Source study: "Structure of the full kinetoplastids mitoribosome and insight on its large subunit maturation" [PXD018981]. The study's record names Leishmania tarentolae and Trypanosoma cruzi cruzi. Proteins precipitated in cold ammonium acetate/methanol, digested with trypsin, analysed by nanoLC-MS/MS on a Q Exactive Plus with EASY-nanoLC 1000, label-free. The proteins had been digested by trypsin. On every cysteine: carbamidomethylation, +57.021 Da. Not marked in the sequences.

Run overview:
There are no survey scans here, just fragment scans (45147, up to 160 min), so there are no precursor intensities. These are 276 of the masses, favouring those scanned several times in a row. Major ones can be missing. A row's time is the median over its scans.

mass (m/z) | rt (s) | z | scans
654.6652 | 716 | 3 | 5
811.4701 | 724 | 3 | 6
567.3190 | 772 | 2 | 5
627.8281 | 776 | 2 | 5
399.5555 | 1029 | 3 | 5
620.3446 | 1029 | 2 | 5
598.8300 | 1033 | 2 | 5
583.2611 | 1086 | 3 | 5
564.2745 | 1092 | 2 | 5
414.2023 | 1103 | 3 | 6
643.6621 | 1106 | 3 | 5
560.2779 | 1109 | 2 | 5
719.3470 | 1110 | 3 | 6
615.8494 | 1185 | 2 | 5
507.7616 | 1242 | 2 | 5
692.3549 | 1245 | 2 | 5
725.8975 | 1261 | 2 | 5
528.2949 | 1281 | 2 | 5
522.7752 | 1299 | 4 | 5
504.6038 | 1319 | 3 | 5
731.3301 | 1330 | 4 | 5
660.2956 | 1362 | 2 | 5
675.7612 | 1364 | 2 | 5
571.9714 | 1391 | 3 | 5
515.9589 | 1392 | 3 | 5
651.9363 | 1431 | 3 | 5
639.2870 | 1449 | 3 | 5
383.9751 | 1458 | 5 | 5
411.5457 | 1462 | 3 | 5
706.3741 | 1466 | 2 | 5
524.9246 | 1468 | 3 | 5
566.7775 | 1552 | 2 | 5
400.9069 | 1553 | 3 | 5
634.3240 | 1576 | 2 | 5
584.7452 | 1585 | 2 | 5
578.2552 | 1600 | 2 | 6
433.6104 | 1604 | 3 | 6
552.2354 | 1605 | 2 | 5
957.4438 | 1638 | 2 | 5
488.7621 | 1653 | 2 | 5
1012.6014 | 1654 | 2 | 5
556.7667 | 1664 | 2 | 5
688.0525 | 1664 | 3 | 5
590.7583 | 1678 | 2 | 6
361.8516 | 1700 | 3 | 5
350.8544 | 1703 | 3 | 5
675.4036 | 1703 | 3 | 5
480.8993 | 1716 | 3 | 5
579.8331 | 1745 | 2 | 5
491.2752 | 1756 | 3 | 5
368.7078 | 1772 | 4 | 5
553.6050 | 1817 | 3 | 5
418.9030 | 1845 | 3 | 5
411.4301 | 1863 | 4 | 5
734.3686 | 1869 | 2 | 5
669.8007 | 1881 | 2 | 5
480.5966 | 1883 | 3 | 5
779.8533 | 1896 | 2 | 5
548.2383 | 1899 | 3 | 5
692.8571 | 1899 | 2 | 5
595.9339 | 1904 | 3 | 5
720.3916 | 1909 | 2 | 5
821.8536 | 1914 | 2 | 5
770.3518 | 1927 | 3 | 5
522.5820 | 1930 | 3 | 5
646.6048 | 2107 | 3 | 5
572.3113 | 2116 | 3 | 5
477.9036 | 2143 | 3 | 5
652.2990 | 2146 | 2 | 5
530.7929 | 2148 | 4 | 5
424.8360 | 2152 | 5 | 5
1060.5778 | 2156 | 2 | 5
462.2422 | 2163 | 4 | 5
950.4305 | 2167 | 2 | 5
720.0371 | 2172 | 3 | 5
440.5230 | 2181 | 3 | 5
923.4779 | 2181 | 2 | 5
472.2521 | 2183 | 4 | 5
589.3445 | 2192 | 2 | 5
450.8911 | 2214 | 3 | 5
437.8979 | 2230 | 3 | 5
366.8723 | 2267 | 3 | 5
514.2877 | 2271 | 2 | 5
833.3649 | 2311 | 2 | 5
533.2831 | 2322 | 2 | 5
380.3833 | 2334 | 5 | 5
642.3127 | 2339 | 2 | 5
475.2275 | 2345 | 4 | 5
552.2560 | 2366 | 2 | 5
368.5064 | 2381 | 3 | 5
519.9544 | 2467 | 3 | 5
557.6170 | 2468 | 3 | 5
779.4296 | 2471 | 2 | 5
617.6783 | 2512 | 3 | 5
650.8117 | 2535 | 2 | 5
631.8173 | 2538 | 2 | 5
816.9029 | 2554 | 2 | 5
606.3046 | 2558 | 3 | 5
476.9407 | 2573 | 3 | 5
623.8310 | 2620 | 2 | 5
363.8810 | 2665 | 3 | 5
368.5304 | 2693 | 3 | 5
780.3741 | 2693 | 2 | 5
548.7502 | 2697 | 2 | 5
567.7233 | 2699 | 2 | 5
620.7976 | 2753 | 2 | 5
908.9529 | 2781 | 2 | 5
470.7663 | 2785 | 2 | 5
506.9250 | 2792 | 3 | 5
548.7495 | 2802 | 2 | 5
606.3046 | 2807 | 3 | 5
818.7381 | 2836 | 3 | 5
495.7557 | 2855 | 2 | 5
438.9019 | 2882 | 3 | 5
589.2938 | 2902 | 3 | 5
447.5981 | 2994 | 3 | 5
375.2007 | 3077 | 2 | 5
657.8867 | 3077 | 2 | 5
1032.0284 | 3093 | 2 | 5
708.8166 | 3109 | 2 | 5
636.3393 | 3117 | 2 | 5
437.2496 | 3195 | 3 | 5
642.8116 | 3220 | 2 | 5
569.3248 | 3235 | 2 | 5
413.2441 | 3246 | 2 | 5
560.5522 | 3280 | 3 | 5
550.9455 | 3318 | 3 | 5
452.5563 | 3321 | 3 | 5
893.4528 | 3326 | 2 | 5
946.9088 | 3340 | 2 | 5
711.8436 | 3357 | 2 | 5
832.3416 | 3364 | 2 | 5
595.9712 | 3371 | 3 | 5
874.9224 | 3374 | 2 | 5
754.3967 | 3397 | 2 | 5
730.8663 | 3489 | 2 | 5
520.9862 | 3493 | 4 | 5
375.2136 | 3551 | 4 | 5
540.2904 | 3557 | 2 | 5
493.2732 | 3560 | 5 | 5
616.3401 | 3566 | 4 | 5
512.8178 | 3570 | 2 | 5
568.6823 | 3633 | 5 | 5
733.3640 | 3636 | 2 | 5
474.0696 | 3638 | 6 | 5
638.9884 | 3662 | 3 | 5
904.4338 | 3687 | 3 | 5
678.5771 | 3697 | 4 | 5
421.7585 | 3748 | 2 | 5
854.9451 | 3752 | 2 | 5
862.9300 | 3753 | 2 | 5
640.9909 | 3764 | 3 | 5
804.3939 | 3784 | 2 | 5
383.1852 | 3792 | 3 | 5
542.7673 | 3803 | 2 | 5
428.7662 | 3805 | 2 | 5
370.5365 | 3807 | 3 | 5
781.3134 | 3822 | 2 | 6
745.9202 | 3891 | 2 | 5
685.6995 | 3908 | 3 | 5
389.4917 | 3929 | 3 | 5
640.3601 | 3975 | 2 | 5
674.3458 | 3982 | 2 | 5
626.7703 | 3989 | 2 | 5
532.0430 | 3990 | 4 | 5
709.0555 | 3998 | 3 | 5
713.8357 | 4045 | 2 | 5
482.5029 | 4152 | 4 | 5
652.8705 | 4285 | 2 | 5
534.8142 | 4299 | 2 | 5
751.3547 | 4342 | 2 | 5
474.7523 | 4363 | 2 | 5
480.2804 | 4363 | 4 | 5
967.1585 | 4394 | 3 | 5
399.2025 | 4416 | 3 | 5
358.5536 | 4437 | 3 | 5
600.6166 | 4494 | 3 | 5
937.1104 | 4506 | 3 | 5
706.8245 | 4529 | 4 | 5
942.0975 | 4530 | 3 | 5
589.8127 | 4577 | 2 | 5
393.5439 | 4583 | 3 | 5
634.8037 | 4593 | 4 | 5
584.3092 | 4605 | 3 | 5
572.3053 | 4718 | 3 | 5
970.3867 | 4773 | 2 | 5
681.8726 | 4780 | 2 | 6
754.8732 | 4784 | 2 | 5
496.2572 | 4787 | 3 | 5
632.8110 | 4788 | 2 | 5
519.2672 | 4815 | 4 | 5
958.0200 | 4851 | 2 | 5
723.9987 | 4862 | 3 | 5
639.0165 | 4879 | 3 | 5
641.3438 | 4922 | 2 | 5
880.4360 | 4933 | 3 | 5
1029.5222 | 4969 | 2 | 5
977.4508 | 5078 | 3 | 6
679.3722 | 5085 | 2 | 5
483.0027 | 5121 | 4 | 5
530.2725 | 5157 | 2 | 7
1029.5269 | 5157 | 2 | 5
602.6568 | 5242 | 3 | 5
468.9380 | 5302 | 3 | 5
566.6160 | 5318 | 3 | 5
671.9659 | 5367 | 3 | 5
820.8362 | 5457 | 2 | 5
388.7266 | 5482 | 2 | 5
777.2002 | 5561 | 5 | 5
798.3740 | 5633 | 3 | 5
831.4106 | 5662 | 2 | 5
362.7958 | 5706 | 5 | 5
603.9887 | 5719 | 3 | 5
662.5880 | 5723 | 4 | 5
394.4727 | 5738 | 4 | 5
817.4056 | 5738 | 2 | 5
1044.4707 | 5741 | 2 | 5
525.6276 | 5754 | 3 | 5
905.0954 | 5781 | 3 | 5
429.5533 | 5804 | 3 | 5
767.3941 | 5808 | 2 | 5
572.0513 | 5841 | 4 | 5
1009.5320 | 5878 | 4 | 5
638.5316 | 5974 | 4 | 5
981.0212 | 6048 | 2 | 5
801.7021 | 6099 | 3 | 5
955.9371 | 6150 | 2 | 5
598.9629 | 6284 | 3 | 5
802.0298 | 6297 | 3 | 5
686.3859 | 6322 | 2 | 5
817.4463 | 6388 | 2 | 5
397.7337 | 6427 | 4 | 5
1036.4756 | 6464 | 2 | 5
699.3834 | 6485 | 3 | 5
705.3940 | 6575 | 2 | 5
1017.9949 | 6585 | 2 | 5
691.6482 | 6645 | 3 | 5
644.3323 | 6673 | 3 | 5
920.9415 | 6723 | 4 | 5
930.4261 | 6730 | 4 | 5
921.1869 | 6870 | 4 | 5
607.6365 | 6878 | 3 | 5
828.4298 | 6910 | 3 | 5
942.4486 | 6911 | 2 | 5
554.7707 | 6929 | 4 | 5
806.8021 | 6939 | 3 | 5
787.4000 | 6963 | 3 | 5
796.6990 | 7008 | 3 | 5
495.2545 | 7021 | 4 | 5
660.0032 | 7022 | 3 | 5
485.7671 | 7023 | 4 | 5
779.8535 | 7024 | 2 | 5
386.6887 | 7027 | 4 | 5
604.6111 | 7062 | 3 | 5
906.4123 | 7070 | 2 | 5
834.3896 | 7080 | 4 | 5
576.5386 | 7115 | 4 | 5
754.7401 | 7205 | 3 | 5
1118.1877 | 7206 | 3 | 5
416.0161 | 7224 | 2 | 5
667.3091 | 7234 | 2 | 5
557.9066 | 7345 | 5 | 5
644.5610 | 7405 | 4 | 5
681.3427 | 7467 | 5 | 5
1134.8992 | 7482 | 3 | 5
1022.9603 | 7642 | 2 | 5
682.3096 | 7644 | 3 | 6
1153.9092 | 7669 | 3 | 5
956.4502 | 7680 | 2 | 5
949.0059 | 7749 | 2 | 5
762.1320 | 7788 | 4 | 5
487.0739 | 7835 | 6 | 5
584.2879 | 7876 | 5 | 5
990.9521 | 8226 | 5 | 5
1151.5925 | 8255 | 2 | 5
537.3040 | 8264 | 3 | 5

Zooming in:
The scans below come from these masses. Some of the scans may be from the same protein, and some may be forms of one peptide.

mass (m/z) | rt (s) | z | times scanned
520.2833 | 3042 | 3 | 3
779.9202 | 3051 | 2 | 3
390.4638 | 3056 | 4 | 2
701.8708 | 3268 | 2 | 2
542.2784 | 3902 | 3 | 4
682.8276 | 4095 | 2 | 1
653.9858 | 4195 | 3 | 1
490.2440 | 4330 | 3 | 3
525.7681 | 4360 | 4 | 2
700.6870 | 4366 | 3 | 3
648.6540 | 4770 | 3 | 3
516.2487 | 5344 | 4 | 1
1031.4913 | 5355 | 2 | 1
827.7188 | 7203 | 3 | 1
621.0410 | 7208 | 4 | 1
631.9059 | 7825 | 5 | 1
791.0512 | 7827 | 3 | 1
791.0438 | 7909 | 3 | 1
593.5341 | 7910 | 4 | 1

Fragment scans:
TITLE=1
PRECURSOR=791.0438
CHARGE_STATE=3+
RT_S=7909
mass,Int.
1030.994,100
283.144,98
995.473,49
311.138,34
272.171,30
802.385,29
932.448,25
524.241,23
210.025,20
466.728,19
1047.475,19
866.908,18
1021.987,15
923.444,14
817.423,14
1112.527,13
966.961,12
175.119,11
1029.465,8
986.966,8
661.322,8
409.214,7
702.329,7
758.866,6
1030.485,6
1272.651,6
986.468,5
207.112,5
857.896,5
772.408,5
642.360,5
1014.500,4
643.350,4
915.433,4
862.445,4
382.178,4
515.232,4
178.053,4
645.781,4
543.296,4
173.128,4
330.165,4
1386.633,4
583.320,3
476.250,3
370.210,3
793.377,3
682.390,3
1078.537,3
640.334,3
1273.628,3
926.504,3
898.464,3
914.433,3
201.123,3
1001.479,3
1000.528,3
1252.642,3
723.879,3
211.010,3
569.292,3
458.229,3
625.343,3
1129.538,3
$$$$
Match: FYAGSLESILQDN[Deamidated]DRHYWR
Match probability: 99%
Protein: Ubiquitin-like domain-containing protein (C3747_261g35, A0A2V2VP30, Trypanosoma cruzi)
Annotation: 173.128 -> int. SL-CO, 175.119 -> y1, 201.123 -> int. SL, 283.144 -> a2, 311.138 -> b2, 330.165 -> int. SLE, 382.178 -> b3, 409.214 -> y5 2+, 466.728 -> y6 2+, 515.232 -> y7-H2O 2+, 524.241 -> y7 2+, 645.781 -> y9 2+, 661.322 -> y4, 702.329 -> y10 2+, 758.866 -> y11 2+, 793.377 -> y12-H2O 2+, 802.385 -> y12 2+, 817.423 -> y5, 857.896 -> y13-H2O 2+, 866.908 -> y13 2+, 914.433 -> y6-H2O, 915.433 -> y6-NH3, 923.444 -> y14 2+, 932.448 -> y6, 966.961 -> y15 2+, 986.468 -> y16-H2O 2+, 986.966 -> y16-NH3 2+, 995.473 -> y16 2+, 1021.987 -> y17-H2O 2+, 1029.465 -> y7-H2O, 1030.994 -> y17 2+, 1047.475 -> y7, 1112.527 -> y18 2+, 1386.633 -> y10-NH3

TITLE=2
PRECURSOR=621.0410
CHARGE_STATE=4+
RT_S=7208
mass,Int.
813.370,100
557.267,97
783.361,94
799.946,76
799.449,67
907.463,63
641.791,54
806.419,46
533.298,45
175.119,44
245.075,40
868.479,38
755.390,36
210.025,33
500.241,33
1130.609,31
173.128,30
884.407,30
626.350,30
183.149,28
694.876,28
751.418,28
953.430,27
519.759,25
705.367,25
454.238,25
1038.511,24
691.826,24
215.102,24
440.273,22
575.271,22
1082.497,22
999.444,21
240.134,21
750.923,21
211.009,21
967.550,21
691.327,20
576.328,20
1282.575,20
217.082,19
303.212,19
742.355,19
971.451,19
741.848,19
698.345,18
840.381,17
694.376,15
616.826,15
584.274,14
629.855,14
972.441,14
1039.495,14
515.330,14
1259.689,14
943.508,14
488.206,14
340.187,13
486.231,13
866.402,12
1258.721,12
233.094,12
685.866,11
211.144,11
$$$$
Match: DSERPLDWTVDEMTTECLKR
Match probability: 99%
Protein: Ubiquitin-like domain-containing protein (C3747_261g35, A0A2V2VP30, Trypanosoma cruzi)
Annotation: 175.119 -> y1, 303.212 -> y2, 454.238 -> y7 2+, 488.206 -> b4, 519.759 -> y8 2+, 575.271 -> y9-H2O 2+, 576.328 -> y4, 584.274 -> y9 2+, 641.791 -> y10 2+, 691.327 -> y11 2+, 691.826 -> y11 2+ isotope, 698.345 -> b6, 705.367 -> y5, 741.848 -> y12 2+, 742.355 -> y12 2+ isotope, 806.419 -> y6, 813.370 -> b7, 907.463 -> y7, 971.451 -> a8, 999.444 -> b8, 1038.511 -> y8, 1082.497 -> b9-H2O, 1282.575 -> y10

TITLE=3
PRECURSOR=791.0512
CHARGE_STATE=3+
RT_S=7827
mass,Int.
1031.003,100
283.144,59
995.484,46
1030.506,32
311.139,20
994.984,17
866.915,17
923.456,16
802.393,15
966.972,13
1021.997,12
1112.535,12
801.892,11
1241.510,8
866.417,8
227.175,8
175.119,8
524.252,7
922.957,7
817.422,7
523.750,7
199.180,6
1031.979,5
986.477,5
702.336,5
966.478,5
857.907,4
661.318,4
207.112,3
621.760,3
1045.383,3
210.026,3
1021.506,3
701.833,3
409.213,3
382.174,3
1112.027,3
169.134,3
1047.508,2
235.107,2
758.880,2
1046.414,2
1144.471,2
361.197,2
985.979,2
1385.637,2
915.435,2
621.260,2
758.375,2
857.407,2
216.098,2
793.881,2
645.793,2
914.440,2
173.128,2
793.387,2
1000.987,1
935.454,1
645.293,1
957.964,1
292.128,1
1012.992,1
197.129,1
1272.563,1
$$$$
Match: FYAGSLESILQDNDRHYWR isolated at M+1
Match probability: 99%
Protein: Ubiquitin-like domain-containing protein (C3747_261g35, A0A2V2VP30, Trypanosoma cruzi)
Annotation: 175.119 -> y1, 199.180 -> int. IL-CO, 207.112 -> int. YA-CO, 216.098 -> int. AGS, 227.175 -> int. IL, 235.107 -> int. YA, 283.144 -> a2, 292.128 -> int. YAG, 311.139 -> b2, 361.197 -> y2, 382.174 -> b3, 409.213 -> y5 2+, 523.750 -> y7 2+, 524.252 -> y7 2+ isotope, 645.293 -> y9 2+, 645.793 -> y9 2+ isotope, 661.318 -> y4, 701.833 -> y10 2+, 702.336 -> y10 2+ isotope, 758.375 -> y11 2+, 758.880 -> y11 2+ isotope, 793.387 -> y12-NH3 2+, 793.881 -> y12-NH3 2+ isotope, 801.892 -> y12 2+, 802.393 -> y12 2+ isotope, 817.422 -> y5, 857.407 -> y13-H2O 2+, 857.907 -> y13-NH3 2+, 866.417 -> y13 2+, 866.915 -> y13 2+ isotope, 914.440 -> y6-H2O, 915.435 -> y6-NH3, 922.957 -> y14 2+, 923.456 -> y14 2+ isotope, 957.964 -> y15-NH3 2+, 966.478 -> y15 2+, 966.972 -> y15 2+ isotope, 985.979 -> y16-H2O 2+, 986.477 -> y16-NH3 2+, 994.984 -> y16 2+, 995.484 -> y16 2+ isotope, 1021.506 -> y17-H2O 2+, 1021.997 -> y17-NH3 2+, 1030.506 -> y17 2+, 1031.003 -> y17 2+ isotope, 1112.027 -> y18 2+, 1112.535 -> y18 2+ isotope, 1272.563 -> y9-NH3, 1385.637 -> y10-NH3

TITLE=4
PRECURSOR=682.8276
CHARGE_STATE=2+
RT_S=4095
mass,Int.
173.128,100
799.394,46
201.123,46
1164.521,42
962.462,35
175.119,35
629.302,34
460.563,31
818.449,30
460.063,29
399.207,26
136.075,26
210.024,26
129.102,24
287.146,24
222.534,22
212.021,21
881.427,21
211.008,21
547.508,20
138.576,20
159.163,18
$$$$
Match: SLSDYGITEHSR
Match probability: 99%
Protein: Ubiquitin-like domain-containing protein (C3747_261g35, A0A2V2VP30, Trypanosoma cruzi)
Annotation: 136.075 -> imm(Y), 173.128 -> a2, 175.119 -> y1, 201.123 -> b2, 399.207 -> y3, 629.302 -> y5, 799.394 -> y7, 962.462 -> y8, 1164.521 -> y10

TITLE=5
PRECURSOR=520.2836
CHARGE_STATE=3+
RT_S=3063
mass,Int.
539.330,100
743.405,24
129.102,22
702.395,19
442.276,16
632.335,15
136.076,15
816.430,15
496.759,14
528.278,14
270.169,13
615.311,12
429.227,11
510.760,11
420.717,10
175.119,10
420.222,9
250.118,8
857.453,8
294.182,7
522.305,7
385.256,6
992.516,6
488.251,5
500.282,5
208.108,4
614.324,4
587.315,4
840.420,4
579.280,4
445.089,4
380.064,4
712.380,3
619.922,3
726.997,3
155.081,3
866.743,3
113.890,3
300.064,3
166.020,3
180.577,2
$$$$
Match: RLEESKNYPGPIR
Match probability: 99%
Protein: Ubiquitin-like domain-containing protein (C3747_261g35, A0A2V2VP30, Trypanosoma cruzi)
Annotation: 136.076 -> imm(Y), 155.081 -> int. PG, 175.119 -> y1, 270.169 -> y5 2+, 385.256 -> y3, 420.222 -> b7-H2O 2+, 420.717 -> b7-NH3 2+, 429.227 -> b7 2+, 442.276 -> y4, 500.282 -> a4, 510.760 -> b8 2+, 522.305 -> y5-NH3, 528.278 -> b4, 539.330 -> y5, 579.280 -> b10-NH3 2+, 587.315 -> a5, 615.311 -> b5, 702.395 -> y6, 743.405 -> b6, 816.430 -> y7, 840.420 -> b7-NH3, 857.453 -> b7

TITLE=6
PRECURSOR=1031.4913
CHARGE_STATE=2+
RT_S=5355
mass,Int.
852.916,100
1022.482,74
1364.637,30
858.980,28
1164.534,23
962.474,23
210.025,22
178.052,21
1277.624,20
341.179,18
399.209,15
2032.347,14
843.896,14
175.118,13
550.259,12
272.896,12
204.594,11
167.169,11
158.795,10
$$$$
Compared with scan 4, this peptide measures about 697.33 Da heavier. Shared peaks include scan 4's y1, y3, y8 and y10.
Match: ELDPDKSLSDYGITEHSR
Match probability: 90%
Protein: Ubiquitin-like domain-containing protein (C3747_261g35, A0A2V2VP30, Trypanosoma cruzi)
Annotation: 175.118 -> y1, 399.209 -> y3, 843.896 -> y15-H2O 2+, 852.916 -> y15 2+, 962.474 -> y8, 1022.482 -> parent-H2O 2+, 1164.534 -> y10, 1277.624 -> y11, 1364.637 -> y12

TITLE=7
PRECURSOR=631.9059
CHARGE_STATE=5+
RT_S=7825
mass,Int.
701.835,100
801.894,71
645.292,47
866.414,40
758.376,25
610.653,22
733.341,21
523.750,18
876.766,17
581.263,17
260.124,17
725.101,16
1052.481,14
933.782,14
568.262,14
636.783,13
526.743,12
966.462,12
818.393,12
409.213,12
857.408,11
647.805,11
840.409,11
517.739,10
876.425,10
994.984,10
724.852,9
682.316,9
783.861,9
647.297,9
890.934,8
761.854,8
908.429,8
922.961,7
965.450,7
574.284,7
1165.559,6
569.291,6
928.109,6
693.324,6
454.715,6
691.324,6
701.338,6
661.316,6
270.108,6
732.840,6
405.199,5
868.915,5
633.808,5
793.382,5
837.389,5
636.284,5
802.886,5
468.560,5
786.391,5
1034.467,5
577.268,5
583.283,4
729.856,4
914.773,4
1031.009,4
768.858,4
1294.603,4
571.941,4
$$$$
Match: SATPGDTRFYAGSLESILQDNDRHYWR
Match probability: 99%
Protein: Ubiquitin-like domain-containing protein (C3747_261g35, A0A2V2VP30, Trypanosoma cruzi)
Annotation: 260.124 -> b3, 270.108 -> int. PGD, 409.213 -> y5 2+, 523.750 -> y7 2+, 581.263 -> y8 2+, 636.284 -> y9-H2O 2+, 636.783 -> y9-NH3 2+, 645.292 -> y9 2+, 647.297 -> b13-H2O 2+, 661.316 -> y4, 693.324 -> y10-NH3 2+, 701.835 -> y10 2+, 758.376 -> y11 2+, 768.858 -> b15-NH3 2+, 793.382 -> y12-NH3 2+, 801.894 -> y12 2+, 857.408 -> y13-H2O 2+, 866.414 -> y13 2+, 868.915 -> b17-NH3 2+, 876.425 -> y21 3+, 876.766 -> y21 3+ isotope, 914.773 -> y22 3+, 922.961 -> y14 2+, 933.782 -> y23 3+, 994.984 -> y16 2+

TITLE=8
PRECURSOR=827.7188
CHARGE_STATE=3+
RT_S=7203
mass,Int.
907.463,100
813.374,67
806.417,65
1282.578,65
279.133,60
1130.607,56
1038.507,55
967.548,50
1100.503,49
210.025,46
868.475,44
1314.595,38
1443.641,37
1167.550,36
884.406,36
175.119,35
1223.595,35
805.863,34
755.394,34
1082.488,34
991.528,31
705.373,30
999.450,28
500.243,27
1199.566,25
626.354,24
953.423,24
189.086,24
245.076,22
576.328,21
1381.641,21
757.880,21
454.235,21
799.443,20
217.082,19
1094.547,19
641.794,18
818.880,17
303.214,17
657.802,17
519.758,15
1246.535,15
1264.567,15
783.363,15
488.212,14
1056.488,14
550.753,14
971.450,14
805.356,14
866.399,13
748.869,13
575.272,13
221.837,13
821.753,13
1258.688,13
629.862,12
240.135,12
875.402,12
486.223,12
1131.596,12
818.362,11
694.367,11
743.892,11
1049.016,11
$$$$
Same neutral mass as scan 2, in a different charge state and at about the same time. Shared peaks include that scan's y5, y6, y7, y7 2+, y8, y8 2+, y10 and y10 2+.
Match: DSERPLDWTVDEMTTECLKR
Match probability: 99%
Protein: Ubiquitin-like domain-containing protein (C3747_261g35, A0A2V2VP30, Trypanosoma cruzi)
Annotation: 175.119 -> y1, 189.086 -> int. SE-CO, 217.082 -> int. SE, 245.076 -> int. DE, 303.214 -> y2, 454.235 -> y7 2+, 488.212 -> b4, 519.758 -> y8 2+, 550.753 -> b9 2+, 575.272 -> y9-H2O 2+, 576.328 -> y4, 641.794 -> y10 2+, 657.802 -> b11 2+, 705.373 -> y5, 806.417 -> y6, 813.374 -> b7, 907.463 -> y7, 953.423 -> b16 2+, 999.450 -> b8, 1038.507 -> y8, 1082.488 -> b9-H2O, 1100.503 -> b9, 1167.550 -> y9, 1199.566 -> b10, 1264.567 -> y10-H2O, 1282.578 -> y10, 1314.595 -> b11, 1381.641 -> y11, 1443.641 -> b12

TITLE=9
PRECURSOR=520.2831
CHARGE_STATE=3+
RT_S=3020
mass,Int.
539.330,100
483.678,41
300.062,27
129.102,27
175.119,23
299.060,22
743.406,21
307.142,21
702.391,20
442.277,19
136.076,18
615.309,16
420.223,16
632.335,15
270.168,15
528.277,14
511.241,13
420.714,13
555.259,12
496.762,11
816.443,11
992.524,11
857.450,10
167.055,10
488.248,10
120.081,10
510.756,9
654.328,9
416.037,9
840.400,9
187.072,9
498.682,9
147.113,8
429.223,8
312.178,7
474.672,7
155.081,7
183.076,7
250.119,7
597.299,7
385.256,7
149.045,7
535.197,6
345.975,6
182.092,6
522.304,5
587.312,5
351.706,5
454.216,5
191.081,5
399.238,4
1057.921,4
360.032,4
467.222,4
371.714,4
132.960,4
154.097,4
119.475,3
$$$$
The same precursor as scan 5. Recurring here: scan 5's b8 2+, y1, y3, y4, y5, y5 2+, y6 and y7.
Match: RLEESKNYPGPIR
Match probability: 99%
Protein: Ubiquitin-like domain-containing protein (C3747_261g35, A0A2V2VP30, Trypanosoma cruzi)
Annotation: 136.076 -> imm(Y), 155.081 -> int. PG, 175.119 -> y1, 270.168 -> y5 2+, 351.706 -> y6 2+, 385.256 -> y3, 399.238 -> b3, 420.223 -> b7-H2O 2+, 420.714 -> b7-NH3 2+, 429.223 -> b7 2+, 442.277 -> y4, 510.756 -> b8 2+, 522.304 -> y5-NH3, 528.277 -> b4, 539.330 -> y5, 587.312 -> a5, 597.299 -> b5-H2O, 615.309 -> b5, 702.391 -> y6, 743.406 -> b6, 816.443 -> y7, 857.450 -> b7

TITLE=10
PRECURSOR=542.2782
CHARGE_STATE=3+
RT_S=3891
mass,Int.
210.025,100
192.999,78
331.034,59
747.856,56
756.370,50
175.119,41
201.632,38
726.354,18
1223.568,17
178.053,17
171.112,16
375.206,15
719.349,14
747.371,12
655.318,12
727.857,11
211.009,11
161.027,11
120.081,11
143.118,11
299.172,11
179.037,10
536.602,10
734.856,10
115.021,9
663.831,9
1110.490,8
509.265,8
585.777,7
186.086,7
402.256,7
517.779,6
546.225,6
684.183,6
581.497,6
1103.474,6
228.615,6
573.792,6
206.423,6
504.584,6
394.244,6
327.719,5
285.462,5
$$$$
Match: LGQYEREAFEARR
Match probability: 99%
Protein: Ubiquitin-like domain-containing protein (C3747_261g35, A0A2V2VP30, Trypanosoma cruzi)
Annotation: 120.081 -> imm(F), 143.118 -> a2, 171.112 -> b2, 175.119 -> y1, 186.086 -> int. GQ, 201.632 -> y3 2+, 299.172 -> b3, 375.206 -> y6 2+, 402.256 -> y3, 504.584 -> y12 3+, 509.265 -> y8-NH3 2+, 517.779 -> y8 2+, 536.602 -> parent-NH3 3+, 573.792 -> y9-NH3 2+, 655.318 -> y10-NH3 2+, 663.831 -> y10 2+, 719.349 -> y11-NH3 2+, 727.857 -> y11 2+, 747.371 -> b6, 747.856 -> y12-NH3 2+, 756.370 -> y12 2+, 1223.568 -> b10

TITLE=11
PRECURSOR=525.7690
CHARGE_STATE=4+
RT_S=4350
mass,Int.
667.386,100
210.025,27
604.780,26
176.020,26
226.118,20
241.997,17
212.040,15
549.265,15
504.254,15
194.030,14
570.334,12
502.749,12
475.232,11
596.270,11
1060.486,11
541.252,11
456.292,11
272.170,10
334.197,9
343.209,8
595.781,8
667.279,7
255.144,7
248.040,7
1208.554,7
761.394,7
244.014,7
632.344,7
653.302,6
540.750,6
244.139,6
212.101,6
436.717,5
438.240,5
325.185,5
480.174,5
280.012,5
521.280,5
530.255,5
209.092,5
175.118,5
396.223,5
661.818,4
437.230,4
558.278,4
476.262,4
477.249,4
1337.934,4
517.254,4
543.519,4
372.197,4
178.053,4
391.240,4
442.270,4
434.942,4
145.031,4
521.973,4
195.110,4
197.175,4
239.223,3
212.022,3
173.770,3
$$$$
Match: RSPYKEMGMQPQPNLAPR
Match probability: 99%
Protein: Ubiquitin-like domain-containing protein (C3747_261g35, A0A2V2VP30, Trypanosoma cruzi)
Annotation: 175.118 -> y1, 212.101 -> int. PN, 226.118 -> int. QP, 244.139 -> b2, 255.144 -> y2-NH3, 272.170 -> y2, 325.185 -> int. PNL, 334.197 -> y6 2+, 343.209 -> y3, 372.197 -> b6-H2O 2+, 396.223 -> int. PNLA, 438.240 -> y8-NH3 2+, 456.292 -> y4, 475.232 -> b8 2+, 476.262 -> a4, 504.254 -> b4, 540.750 -> b9 2+, 570.334 -> y5, 595.781 -> b10-H2O 2+, 596.270 -> b10-NH3 2+, 604.780 -> b10 2+, 632.344 -> b5, 653.302 -> b11 2+, 661.818 -> y12-NH3 2+, 667.386 -> y6, 761.394 -> b6, 1208.554 -> b10

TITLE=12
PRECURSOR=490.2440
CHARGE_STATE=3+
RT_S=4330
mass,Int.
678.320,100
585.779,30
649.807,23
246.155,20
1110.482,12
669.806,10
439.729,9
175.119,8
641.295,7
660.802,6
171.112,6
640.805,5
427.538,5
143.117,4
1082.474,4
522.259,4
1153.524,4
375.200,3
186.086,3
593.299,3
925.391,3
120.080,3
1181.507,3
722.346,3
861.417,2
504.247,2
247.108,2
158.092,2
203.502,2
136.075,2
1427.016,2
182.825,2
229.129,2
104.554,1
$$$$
Compared with scan 10, the neutral mass is about 156.10 Da lighter. Shared peaks include that scan's b2 and y1. Shifted by that mass, divided by the ion's charge: that scan's y3 to 246.155 (y2 here), y8 2+ to 439.729 (y7 2+ here), y10 2+ to 585.779 (y9 2+ here), y11 2+ to 649.807 (y10 2+ here), y12 2+ to 678.320 (y11 2+ here).
Match: LGQYEREAFEAR
Match probability: 99%
Protein: Ubiquitin-like domain-containing protein (C3747_261g35, A0A2V2VP30, Trypanosoma cruzi)
Annotation: 120.080 -> imm(F), 136.075 -> imm(Y), 143.117 -> a2, 158.092 -> y1-NH3, 171.112 -> b2, 175.119 -> y1, 186.086 -> int. GQ, 229.129 -> y2-NH3, 246.155 -> y2, 375.200 -> y3, 439.729 -> y7 2+, 504.247 -> y8 2+, 585.779 -> y9 2+, 593.299 -> y5, 640.805 -> y10-H2O 2+, 641.295 -> y10-NH3 2+, 649.807 -> y10 2+, 669.806 -> y11-NH3 2+, 678.320 -> y11 2+, 722.346 -> y6, 861.417 -> y7-NH3, 1153.524 -> y9-NH3

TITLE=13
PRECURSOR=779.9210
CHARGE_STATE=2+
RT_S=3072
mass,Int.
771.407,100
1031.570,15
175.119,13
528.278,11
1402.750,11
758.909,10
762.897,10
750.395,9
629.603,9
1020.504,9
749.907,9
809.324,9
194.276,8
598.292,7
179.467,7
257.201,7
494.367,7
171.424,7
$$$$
Match: RLEESKNYPGPIR
Match probability: 90%
Protein: Ubiquitin-like domain-containing protein (C3747_261g35, A0A2V2VP30, Trypanosoma cruzi)
Annotation: 175.119 -> y1, 528.278 -> b4, 598.292 -> b5-NH3, 771.407 -> parent-NH3 2+, 1020.504 -> b8, 1031.570 -> y9, 1402.750 -> y12

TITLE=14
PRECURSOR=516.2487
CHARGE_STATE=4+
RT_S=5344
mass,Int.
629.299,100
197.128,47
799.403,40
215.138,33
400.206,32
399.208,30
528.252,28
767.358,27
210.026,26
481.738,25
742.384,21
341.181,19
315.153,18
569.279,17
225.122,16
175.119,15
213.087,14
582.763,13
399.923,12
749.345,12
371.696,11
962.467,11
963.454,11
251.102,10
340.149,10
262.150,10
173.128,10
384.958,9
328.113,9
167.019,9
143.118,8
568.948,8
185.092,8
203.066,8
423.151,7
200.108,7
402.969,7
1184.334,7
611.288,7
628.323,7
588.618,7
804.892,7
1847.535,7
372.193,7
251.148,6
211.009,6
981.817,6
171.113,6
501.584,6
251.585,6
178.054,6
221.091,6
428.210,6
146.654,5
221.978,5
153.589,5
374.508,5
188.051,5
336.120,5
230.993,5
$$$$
Same neutral mass as scan 6, in a different charge state and at about the same time. Recurring here: that scan's y1, y3 and y8.
Match: ELDPDKSLSDYGITEHSR
Match probability: 99%
Protein: Ubiquitin-like domain-containing protein (C3747_261g35, A0A2V2VP30, Trypanosoma cruzi)
Annotation: 143.118 -> int. GI-CO, 171.113 -> int. GI, 175.119 -> y1, 185.092 -> int. DP-CO, 200.108 -> y3 2+, 203.066 -> int. SD, 213.087 -> int. DP, 215.138 -> a2, 221.091 -> int. YG, 225.122 -> b2-H2O, 262.150 -> y2, 315.153 -> y5 2+, 328.113 -> int. DPD, 336.120 -> int. DYG, 340.149 -> b3-H2O, 341.181 -> int. PDK, 371.696 -> y6 2+, 399.208 -> y3, 400.206 -> y7 2+, 423.151 -> int. SDYG, 428.210 -> int. PDKS, 481.738 -> y8 2+, 528.252 -> y4, 568.948 -> y15 3+, 582.763 -> y10 2+, 611.288 -> y5-H2O, 629.299 -> y5, 742.384 -> y6, 767.358 -> b7-H2O, 799.403 -> y7, 962.467 -> y8

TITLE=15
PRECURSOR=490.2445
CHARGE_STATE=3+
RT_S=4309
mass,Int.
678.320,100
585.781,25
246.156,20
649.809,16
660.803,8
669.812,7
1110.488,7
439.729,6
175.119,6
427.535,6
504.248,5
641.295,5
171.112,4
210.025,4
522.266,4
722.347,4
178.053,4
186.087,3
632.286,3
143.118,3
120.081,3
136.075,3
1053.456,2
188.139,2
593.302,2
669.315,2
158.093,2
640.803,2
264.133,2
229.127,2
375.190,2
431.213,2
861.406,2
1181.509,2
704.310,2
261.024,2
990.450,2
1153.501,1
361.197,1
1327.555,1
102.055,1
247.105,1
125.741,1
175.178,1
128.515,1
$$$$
Same precursor as scan 12 and at about the same time. Recurring here: that scan's y2, y5, y6, y7 2+, y8 2+, y9 2+, y10 2+ and y11 2+.
Match: LGQYEREAFEAR
Match probability: 99%
Protein: Ubiquitin-like domain-containing protein (C3747_261g35, A0A2V2VP30, Trypanosoma cruzi)
Annotation: 102.055 -> imm(E), 120.081 -> imm(F), 136.075 -> imm(Y), 143.118 -> a2, 158.093 -> y1-NH3, 171.112 -> b2, 175.119 -> y1, 186.087 -> int. GQ, 229.127 -> y2-NH3, 246.156 -> y2, 431.213 -> y7-NH3 2+, 439.729 -> y7 2+, 504.248 -> y8 2+, 522.266 -> y4, 585.781 -> y9 2+, 593.302 -> y5, 640.803 -> y10-H2O 2+, 641.295 -> y10-NH3 2+, 649.809 -> y10 2+, 669.315 -> y11-H2O 2+, 669.812 -> y11-NH3 2+, 678.320 -> y11 2+, 722.347 -> y6

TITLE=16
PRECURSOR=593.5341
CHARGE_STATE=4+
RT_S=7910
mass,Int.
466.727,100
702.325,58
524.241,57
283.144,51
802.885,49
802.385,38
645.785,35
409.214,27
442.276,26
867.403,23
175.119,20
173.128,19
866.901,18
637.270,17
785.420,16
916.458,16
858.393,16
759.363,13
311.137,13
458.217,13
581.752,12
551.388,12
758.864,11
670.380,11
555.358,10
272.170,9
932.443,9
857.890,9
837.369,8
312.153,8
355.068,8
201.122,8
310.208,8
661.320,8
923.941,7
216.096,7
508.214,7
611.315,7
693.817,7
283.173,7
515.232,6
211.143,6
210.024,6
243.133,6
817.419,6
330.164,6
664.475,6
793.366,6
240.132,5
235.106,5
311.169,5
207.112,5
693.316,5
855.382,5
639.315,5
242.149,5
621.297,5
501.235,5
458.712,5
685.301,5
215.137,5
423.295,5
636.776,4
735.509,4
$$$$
Same neutral mass as scan 1, in a different charge state and at about the same time. Recurring here: scan 1's y6, y6 2+, y7 2+, y9 2+, y10 2+, y11 2+, y12 2+ and y13 2+.
Match: FYAGSLESILQDN[Deamidated]DRHYWR
Match probability: 99%
Protein: Ubiquitin-like domain-containing protein (C3747_261g35, A0A2V2VP30, Trypanosoma cruzi)
Annotation: 173.128 -> int. SL-CO, 175.119 -> y1, 201.122 -> int. SL, 207.112 -> int. YA-CO, 215.137 -> int. LE-CO, 216.096 -> int. AGS, 235.106 -> int. YA, 242.149 -> int. LQ, 243.133 -> int. LE, 283.144 -> a2, 311.137 -> b2, 312.153 -> int. SLE-H2O, 330.164 -> int. SLE, 409.214 -> y5 2+, 458.217 -> y6-NH3 2+, 466.727 -> y6 2+, 508.214 -> b5-H2O, 515.232 -> y7-H2O 2+, 524.241 -> y7 2+, 581.752 -> y8 2+, 611.315 -> a6, 621.297 -> b6-H2O, 636.776 -> y9-H2O 2+, 637.270 -> y9-NH3 2+, 639.315 -> b6, 645.785 -> y9 2+, 661.320 -> y4, 693.316 -> y10-H2O 2+, 693.817 -> y10-NH3 2+, 702.325 -> y10 2+, 758.864 -> y11 2+, 759.363 -> y11 2+ isotope, 793.366 -> y12-H2O 2+, 802.385 -> y12 2+, 802.885 -> y12 2+ isotope, 817.419 -> y5, 837.369 -> b8-H2O, 855.382 -> b8, 857.890 -> y13-H2O 2+, 858.393 -> y13-NH3 2+, 866.901 -> y13 2+, 867.403 -> y13 2+ isotope, 932.443 -> y6

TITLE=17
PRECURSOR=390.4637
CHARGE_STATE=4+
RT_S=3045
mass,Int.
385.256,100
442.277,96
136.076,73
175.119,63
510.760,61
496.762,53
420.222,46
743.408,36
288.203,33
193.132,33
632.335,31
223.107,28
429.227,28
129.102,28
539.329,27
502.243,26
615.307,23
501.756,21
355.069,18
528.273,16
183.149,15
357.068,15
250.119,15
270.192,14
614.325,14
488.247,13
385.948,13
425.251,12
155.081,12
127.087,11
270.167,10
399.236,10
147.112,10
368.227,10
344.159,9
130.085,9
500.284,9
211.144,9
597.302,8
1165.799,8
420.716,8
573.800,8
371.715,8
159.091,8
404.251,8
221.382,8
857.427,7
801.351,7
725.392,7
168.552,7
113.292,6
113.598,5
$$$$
Same neutral mass as scan 9, at another charge and at about the same time. Recurring here: that scan's b6, b7 2+, b8 2+, y1, y3, y4, y5 and y5 2+.
Match: RLEESKNYPGPIR
Match probability: 99%
Protein: Ubiquitin-like domain-containing protein (C3747_261g35, A0A2V2VP30, Trypanosoma cruzi)
Annotation: 127.087 -> b2-NH3 2+, 136.076 -> imm(Y), 155.081 -> int. PG, 175.119 -> y1, 183.149 -> int. PI-CO, 193.132 -> y3 2+, 211.144 -> int. PI, 270.167 -> y5 2+, 270.192 -> b2, 288.203 -> y2, 368.227 -> y3-NH3, 385.256 -> y3, 399.236 -> b3, 420.222 -> b7-H2O 2+, 420.716 -> b7-NH3 2+, 425.251 -> y4-NH3, 429.227 -> b7 2+, 442.277 -> y4, 500.284 -> a4, 501.756 -> b8-H2O 2+, 502.243 -> b8-NH3 2+, 510.760 -> b8 2+, 528.273 -> b4, 539.329 -> y5, 597.302 -> b5-H2O, 615.307 -> b5, 725.392 -> b6-H2O, 743.408 -> b6

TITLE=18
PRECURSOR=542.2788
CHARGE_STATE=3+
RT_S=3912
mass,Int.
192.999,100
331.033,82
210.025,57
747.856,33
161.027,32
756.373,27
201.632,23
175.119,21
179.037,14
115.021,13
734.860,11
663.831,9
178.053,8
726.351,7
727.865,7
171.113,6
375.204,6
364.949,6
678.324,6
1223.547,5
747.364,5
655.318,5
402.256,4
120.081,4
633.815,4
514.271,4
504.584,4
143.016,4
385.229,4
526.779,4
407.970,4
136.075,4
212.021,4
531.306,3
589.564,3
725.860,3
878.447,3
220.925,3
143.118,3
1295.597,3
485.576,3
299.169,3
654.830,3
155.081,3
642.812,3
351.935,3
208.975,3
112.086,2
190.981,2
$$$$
The same precursor as scan 10 and at about the same time. Shared peaks include that scan's y1, y3, y3 2+, y6 2+, y10 2+, y11 2+, y12 2+ and y12 3+.
Match: LGQYEREAFEARR
Match probability: 99%
Protein: Ubiquitin-like domain-containing protein (C3747_261g35, A0A2V2VP30, Trypanosoma cruzi)
Annotation: 112.086 -> imm(R-NH3), 120.081 -> imm(F), 136.075 -> imm(Y), 143.118 -> a2, 171.113 -> b2, 175.119 -> y1, 201.632 -> y3 2+, 299.169 -> b3, 375.204 -> y6 2+, 385.229 -> y3-NH3, 402.256 -> y3, 485.576 -> y11 3+, 504.584 -> y12 3+, 514.271 -> y4-NH3, 531.306 -> y4, 654.830 -> y10-H2O 2+, 655.318 -> y10-NH3 2+, 663.831 -> y10 2+, 725.860 -> b12 2+, 727.865 -> y11 2+, 747.364 -> b6, 747.856 -> y12-NH3 2+, 756.373 -> y12 2+, 878.447 -> y7, 1223.547 -> b10

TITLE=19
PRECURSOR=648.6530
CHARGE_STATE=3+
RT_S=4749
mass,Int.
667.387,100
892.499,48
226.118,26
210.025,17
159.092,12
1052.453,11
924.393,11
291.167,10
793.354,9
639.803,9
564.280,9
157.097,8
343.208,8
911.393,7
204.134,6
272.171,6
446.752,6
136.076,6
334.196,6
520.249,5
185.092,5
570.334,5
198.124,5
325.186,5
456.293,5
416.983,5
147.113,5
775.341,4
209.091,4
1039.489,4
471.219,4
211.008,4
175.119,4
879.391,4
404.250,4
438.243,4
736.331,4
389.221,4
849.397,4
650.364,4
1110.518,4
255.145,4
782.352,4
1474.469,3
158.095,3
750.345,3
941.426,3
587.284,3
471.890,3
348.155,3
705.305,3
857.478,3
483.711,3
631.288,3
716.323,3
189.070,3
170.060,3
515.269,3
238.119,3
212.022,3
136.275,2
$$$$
Relative to scan 11, the neutral mass is about 156.11 Da lighter. The peaks in common include that scan's y1, y2, y3, y4, y5, y6 and y6 2+. Moved by the same mass: that scan's b10 to 1052.453 (b9 here).
Match: SPYKEMGMQPQPNLAPR
Match probability: 99%
Protein: Ubiquitin-like domain-containing protein (C3747_261g35, A0A2V2VP30, Trypanosoma cruzi)
Annotation: 136.076 -> imm(Y), 157.097 -> a2, 175.119 -> y1, 185.092 -> b2, 189.070 -> int. MG, 198.124 -> int. QP-CO, 226.118 -> int. QP, 255.145 -> y2-NH3, 272.171 -> y2, 325.186 -> int. PNL, 334.196 -> y6 2+, 343.208 -> y3, 348.155 -> b3, 438.243 -> y8-NH3 2+, 446.752 -> y8 2+, 456.293 -> y4, 570.334 -> y5, 587.284 -> b5-H2O, 650.364 -> y6-NH3, 667.387 -> y6, 736.331 -> b6, 775.341 -> b7-H2O, 793.354 -> b7, 892.499 -> y8, 924.393 -> b8, 1052.453 -> b9

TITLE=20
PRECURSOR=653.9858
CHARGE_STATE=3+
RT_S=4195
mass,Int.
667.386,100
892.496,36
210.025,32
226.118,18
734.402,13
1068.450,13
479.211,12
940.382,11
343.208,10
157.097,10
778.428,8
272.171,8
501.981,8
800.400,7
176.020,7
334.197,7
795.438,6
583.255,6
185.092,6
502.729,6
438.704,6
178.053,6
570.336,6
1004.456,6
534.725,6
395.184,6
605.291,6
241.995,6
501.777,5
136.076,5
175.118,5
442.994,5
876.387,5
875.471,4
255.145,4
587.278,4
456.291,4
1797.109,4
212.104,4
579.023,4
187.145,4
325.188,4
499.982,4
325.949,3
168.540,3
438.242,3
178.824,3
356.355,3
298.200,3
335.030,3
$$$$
Relative to scan 19, this peptide measures about 16.00 Da heavier. Recurring here: scan 19's y1, y2, y3, y4, y5, y6, y6 2+ and y8. Moved by the same mass: that scan's b8 to 940.382, b9 to 1068.450.
Match: SPYKEMGM[Oxidation]QPQPNLAPR
Match probability: 50%
Not ruled out: SPYKEM[Oxidation]GMQPQPNLAPR, probability 45%
Protein: Ubiquitin-like domain-containing protein (C3747_261g35, A0A2V2VP30, Trypanosoma cruzi)
Annotation (first sequence): 136.076 -> imm(Y), 157.097 -> a2, 175.118 -> y1, 185.092 -> b2, 212.104 -> int. PN, 226.118 -> int. QP, 255.145 -> y2-NH3, 272.171 -> y2, 325.188 -> int. PNL, 334.197 -> y6 2+, 343.208 -> y3, 438.242 -> y8-NH3 2+, 456.291 -> y4, 534.725 -> b9 2+, 570.336 -> y5, 583.255 -> b10 2+, 587.278 -> b5-H2O, 605.291 -> b5, 667.386 -> y6, 795.438 -> y7, 875.471 -> y8-NH3, 876.387 -> b8-CH4SO, 892.496 -> y8, 940.382 -> b8, 1068.450 -> b9

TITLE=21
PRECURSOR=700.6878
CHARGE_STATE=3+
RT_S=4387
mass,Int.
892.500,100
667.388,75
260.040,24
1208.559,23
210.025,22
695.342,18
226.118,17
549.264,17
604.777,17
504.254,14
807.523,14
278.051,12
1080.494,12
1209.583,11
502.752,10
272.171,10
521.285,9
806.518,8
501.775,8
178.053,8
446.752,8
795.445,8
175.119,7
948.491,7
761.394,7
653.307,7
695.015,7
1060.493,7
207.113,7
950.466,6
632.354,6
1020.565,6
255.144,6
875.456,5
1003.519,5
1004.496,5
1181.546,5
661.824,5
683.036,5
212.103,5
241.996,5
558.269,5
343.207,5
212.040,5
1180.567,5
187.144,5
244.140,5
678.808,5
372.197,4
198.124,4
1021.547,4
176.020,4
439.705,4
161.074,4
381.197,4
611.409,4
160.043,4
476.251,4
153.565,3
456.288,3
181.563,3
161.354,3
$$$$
Same neutral mass as scan 11, in a different charge state. Shared peaks include scan 11's b10, b10 2+, b11 2+, y1, y2, y3, y4 and y6.
Match: RSPYKEMGMQPQPNLAPR
Match probability: 99%
Protein: Ubiquitin-like domain-containing protein (C3747_261g35, A0A2V2VP30, Trypanosoma cruzi)
Annotation: 175.119 -> y1, 198.124 -> int. QP-CO, 212.103 -> int. PN, 226.118 -> int. QP, 244.140 -> b2, 255.144 -> y2-NH3, 272.171 -> y2, 343.207 -> y3, 372.197 -> b6-H2O 2+, 381.197 -> b6 2+, 446.752 -> y8 2+, 456.288 -> y4, 476.251 -> int. SPYK, 504.254 -> b4, 604.777 -> b10 2+, 632.354 -> b5, 653.307 -> b11 2+, 661.824 -> y12-NH3 2+, 667.388 -> y6, 695.015 -> parent-NH3 3+, 761.394 -> b6, 795.445 -> y7, 892.500 -> y8, 1003.519 -> y9-NH3, 1020.565 -> y9, 1080.494 -> b9, 1208.559 -> b10

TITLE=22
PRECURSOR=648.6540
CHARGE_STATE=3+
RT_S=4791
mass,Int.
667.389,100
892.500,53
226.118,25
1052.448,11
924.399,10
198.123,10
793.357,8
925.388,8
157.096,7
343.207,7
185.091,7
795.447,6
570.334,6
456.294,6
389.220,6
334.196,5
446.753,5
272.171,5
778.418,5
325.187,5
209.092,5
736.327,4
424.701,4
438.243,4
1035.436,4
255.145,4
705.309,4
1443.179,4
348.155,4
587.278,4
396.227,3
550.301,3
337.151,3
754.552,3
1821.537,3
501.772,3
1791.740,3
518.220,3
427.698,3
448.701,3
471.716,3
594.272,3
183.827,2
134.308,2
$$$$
Same precursor as scan 19. The peaks in common include scan 19's y2, y3, y4, y5, y6, y6 2+, y8 and y8 2+.
Match: SPYKEMGMQPQPNLAPR
Match probability: 99%
Protein: Ubiquitin-like domain-containing protein (C3747_261g35, A0A2V2VP30, Trypanosoma cruzi)
Annotation: 157.096 -> a2, 185.091 -> b2, 198.123 -> int. QP-CO, 226.118 -> int. QP, 255.145 -> y2-NH3, 272.171 -> y2, 325.187 -> int. PNL, 334.196 -> y6 2+, 343.207 -> y3, 348.155 -> b3, 389.220 -> int. PYK, 438.243 -> y8-NH3 2+, 446.753 -> y8 2+, 456.294 -> y4, 518.220 -> b9-NH3 2+, 550.301 -> int. PQPNL, 570.334 -> y5, 587.278 -> b5-H2O, 667.389 -> y6, 736.327 -> b6, 778.418 -> y7-NH3, 793.357 -> b7, 795.447 -> y7, 892.500 -> y8, 924.399 -> b8, 1035.436 -> b9-NH3, 1052.448 -> b9

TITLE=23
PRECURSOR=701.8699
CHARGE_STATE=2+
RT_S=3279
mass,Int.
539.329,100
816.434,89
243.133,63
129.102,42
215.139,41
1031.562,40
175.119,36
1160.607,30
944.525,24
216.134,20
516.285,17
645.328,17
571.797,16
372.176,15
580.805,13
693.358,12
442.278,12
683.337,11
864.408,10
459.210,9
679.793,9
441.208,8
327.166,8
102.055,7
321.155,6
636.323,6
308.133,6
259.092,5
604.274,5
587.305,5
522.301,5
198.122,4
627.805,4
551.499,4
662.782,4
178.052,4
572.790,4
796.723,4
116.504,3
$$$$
Against scan 17, this peptide measures about 156.10 Da lighter. The peaks in common include scan 17's y1, y4 and y5. Shifted by that mass: scan 17's b3 to 243.133 (b2 here), b4 to 372.176 (b3 here), b5 to 459.210 (b4 here), b6 to 587.305 (b5 here).
Match: LEESKNYPGPIR
Match probability: 99%
Protein: Ubiquitin-like domain-containing protein (C3747_261g35, A0A2V2VP30, Trypanosoma cruzi)
Annotation: 102.055 -> imm(E), 175.119 -> y1, 198.122 -> int. SK-H2O, 215.139 -> a2, 216.134 -> int. SK, 243.133 -> b2, 259.092 -> int. EE, 372.176 -> b3, 442.278 -> y4, 459.210 -> b4, 516.285 -> y9 2+, 522.301 -> y5-NH3, 539.329 -> y5, 571.797 -> y10-H2O 2+, 580.805 -> y10 2+, 587.305 -> b5, 636.323 -> y11-H2O 2+, 645.328 -> y11 2+, 683.337 -> b6-H2O, 693.358 -> parent-NH3 2+, 816.434 -> y7, 864.408 -> b7, 944.525 -> y8, 1031.562 -> y9, 1160.607 -> y10

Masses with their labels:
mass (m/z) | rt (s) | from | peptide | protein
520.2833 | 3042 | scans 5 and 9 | RLEESKNYPGPIR | Ubiquitin-like domain-containing protein (A0A2V2VP30)
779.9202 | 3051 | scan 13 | RLEESKNYPGPIR | Ubiquitin-like domain-containing protein (A0A2V2VP30)
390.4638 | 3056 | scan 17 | RLEESKNYPGPIR | Ubiquitin-like domain-containing protein (A0A2V2VP30)
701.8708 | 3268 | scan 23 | LEESKNYPGPIR | Ubiquitin-like domain-containing protein (A0A2V2VP30)
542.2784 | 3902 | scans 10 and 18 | LGQYEREAFEARR | Ubiquitin-like domain-containing protein (A0A2V2VP30)
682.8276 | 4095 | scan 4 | SLSDYGITEHSR | Ubiquitin-like domain-containing protein (A0A2V2VP30)
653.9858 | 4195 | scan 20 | SPYKEMGM[Oxidation]QPQPNLAPR (site uncertain) | Ubiquitin-like domain-containing protein (A0A2V2VP30)
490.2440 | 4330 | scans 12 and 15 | LGQYEREAFEAR | Ubiquitin-like domain-containing protein (A0A2V2VP30)
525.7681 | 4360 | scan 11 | RSPYKEMGMQPQPNLAPR | Ubiquitin-like domain-containing protein (A0A2V2VP30)
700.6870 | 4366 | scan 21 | RSPYKEMGMQPQPNLAPR | Ubiquitin-like domain-containing protein (A0A2V2VP30)
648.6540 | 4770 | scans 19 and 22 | SPYKEMGMQPQPNLAPR | Ubiquitin-like domain-containing protein (A0A2V2VP30)
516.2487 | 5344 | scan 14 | ELDPDKSLSDYGITEHSR | Ubiquitin-like domain-containing protein (A0A2V2VP30)
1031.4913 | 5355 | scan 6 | ELDPDKSLSDYGITEHSR | Ubiquitin-like domain-containing protein (A0A2V2VP30)
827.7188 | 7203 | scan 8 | DSERPLDWTVDEMTTECLKR | Ubiquitin-like domain-containing protein (A0A2V2VP30)
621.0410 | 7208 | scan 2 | DSERPLDWTVDEMTTECLKR | Ubiquitin-like domain-containing protein (A0A2V2VP30)
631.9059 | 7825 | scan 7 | SATPGDTRFYAGSLESILQDNDRHYWR | Ubiquitin-like domain-containing protein (A0A2V2VP30)
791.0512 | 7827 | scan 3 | FYAGSLESILQDNDRHYWR isolated at M+1 | Ubiquitin-like domain-containing protein (A0A2V2VP30)
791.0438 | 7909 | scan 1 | FYAGSLESILQDN[Deamidated]DRHYWR | Ubiquitin-like domain-containing protein (A0A2V2VP30)
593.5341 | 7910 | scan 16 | FYAGSLESILQDN[Deamidated]DRHYWR | Ubiquitin-like domain-containing protein (A0A2V2VP30)

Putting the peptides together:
- Scans 1, 2, 3, 4, 5, 6, 7, 8, 9, 10, 11, 12, 13, 14, 15, 16, 17, 18, 19, 20, 21, 22 and 23: 11 peptides of Ubiquitin-like domain-containing protein (C3747_261g35, A0A2V2VP30, Trypanosoma cruzi). These scans cover residues 23-75, 149-166 and 180-216 of its 237 residues.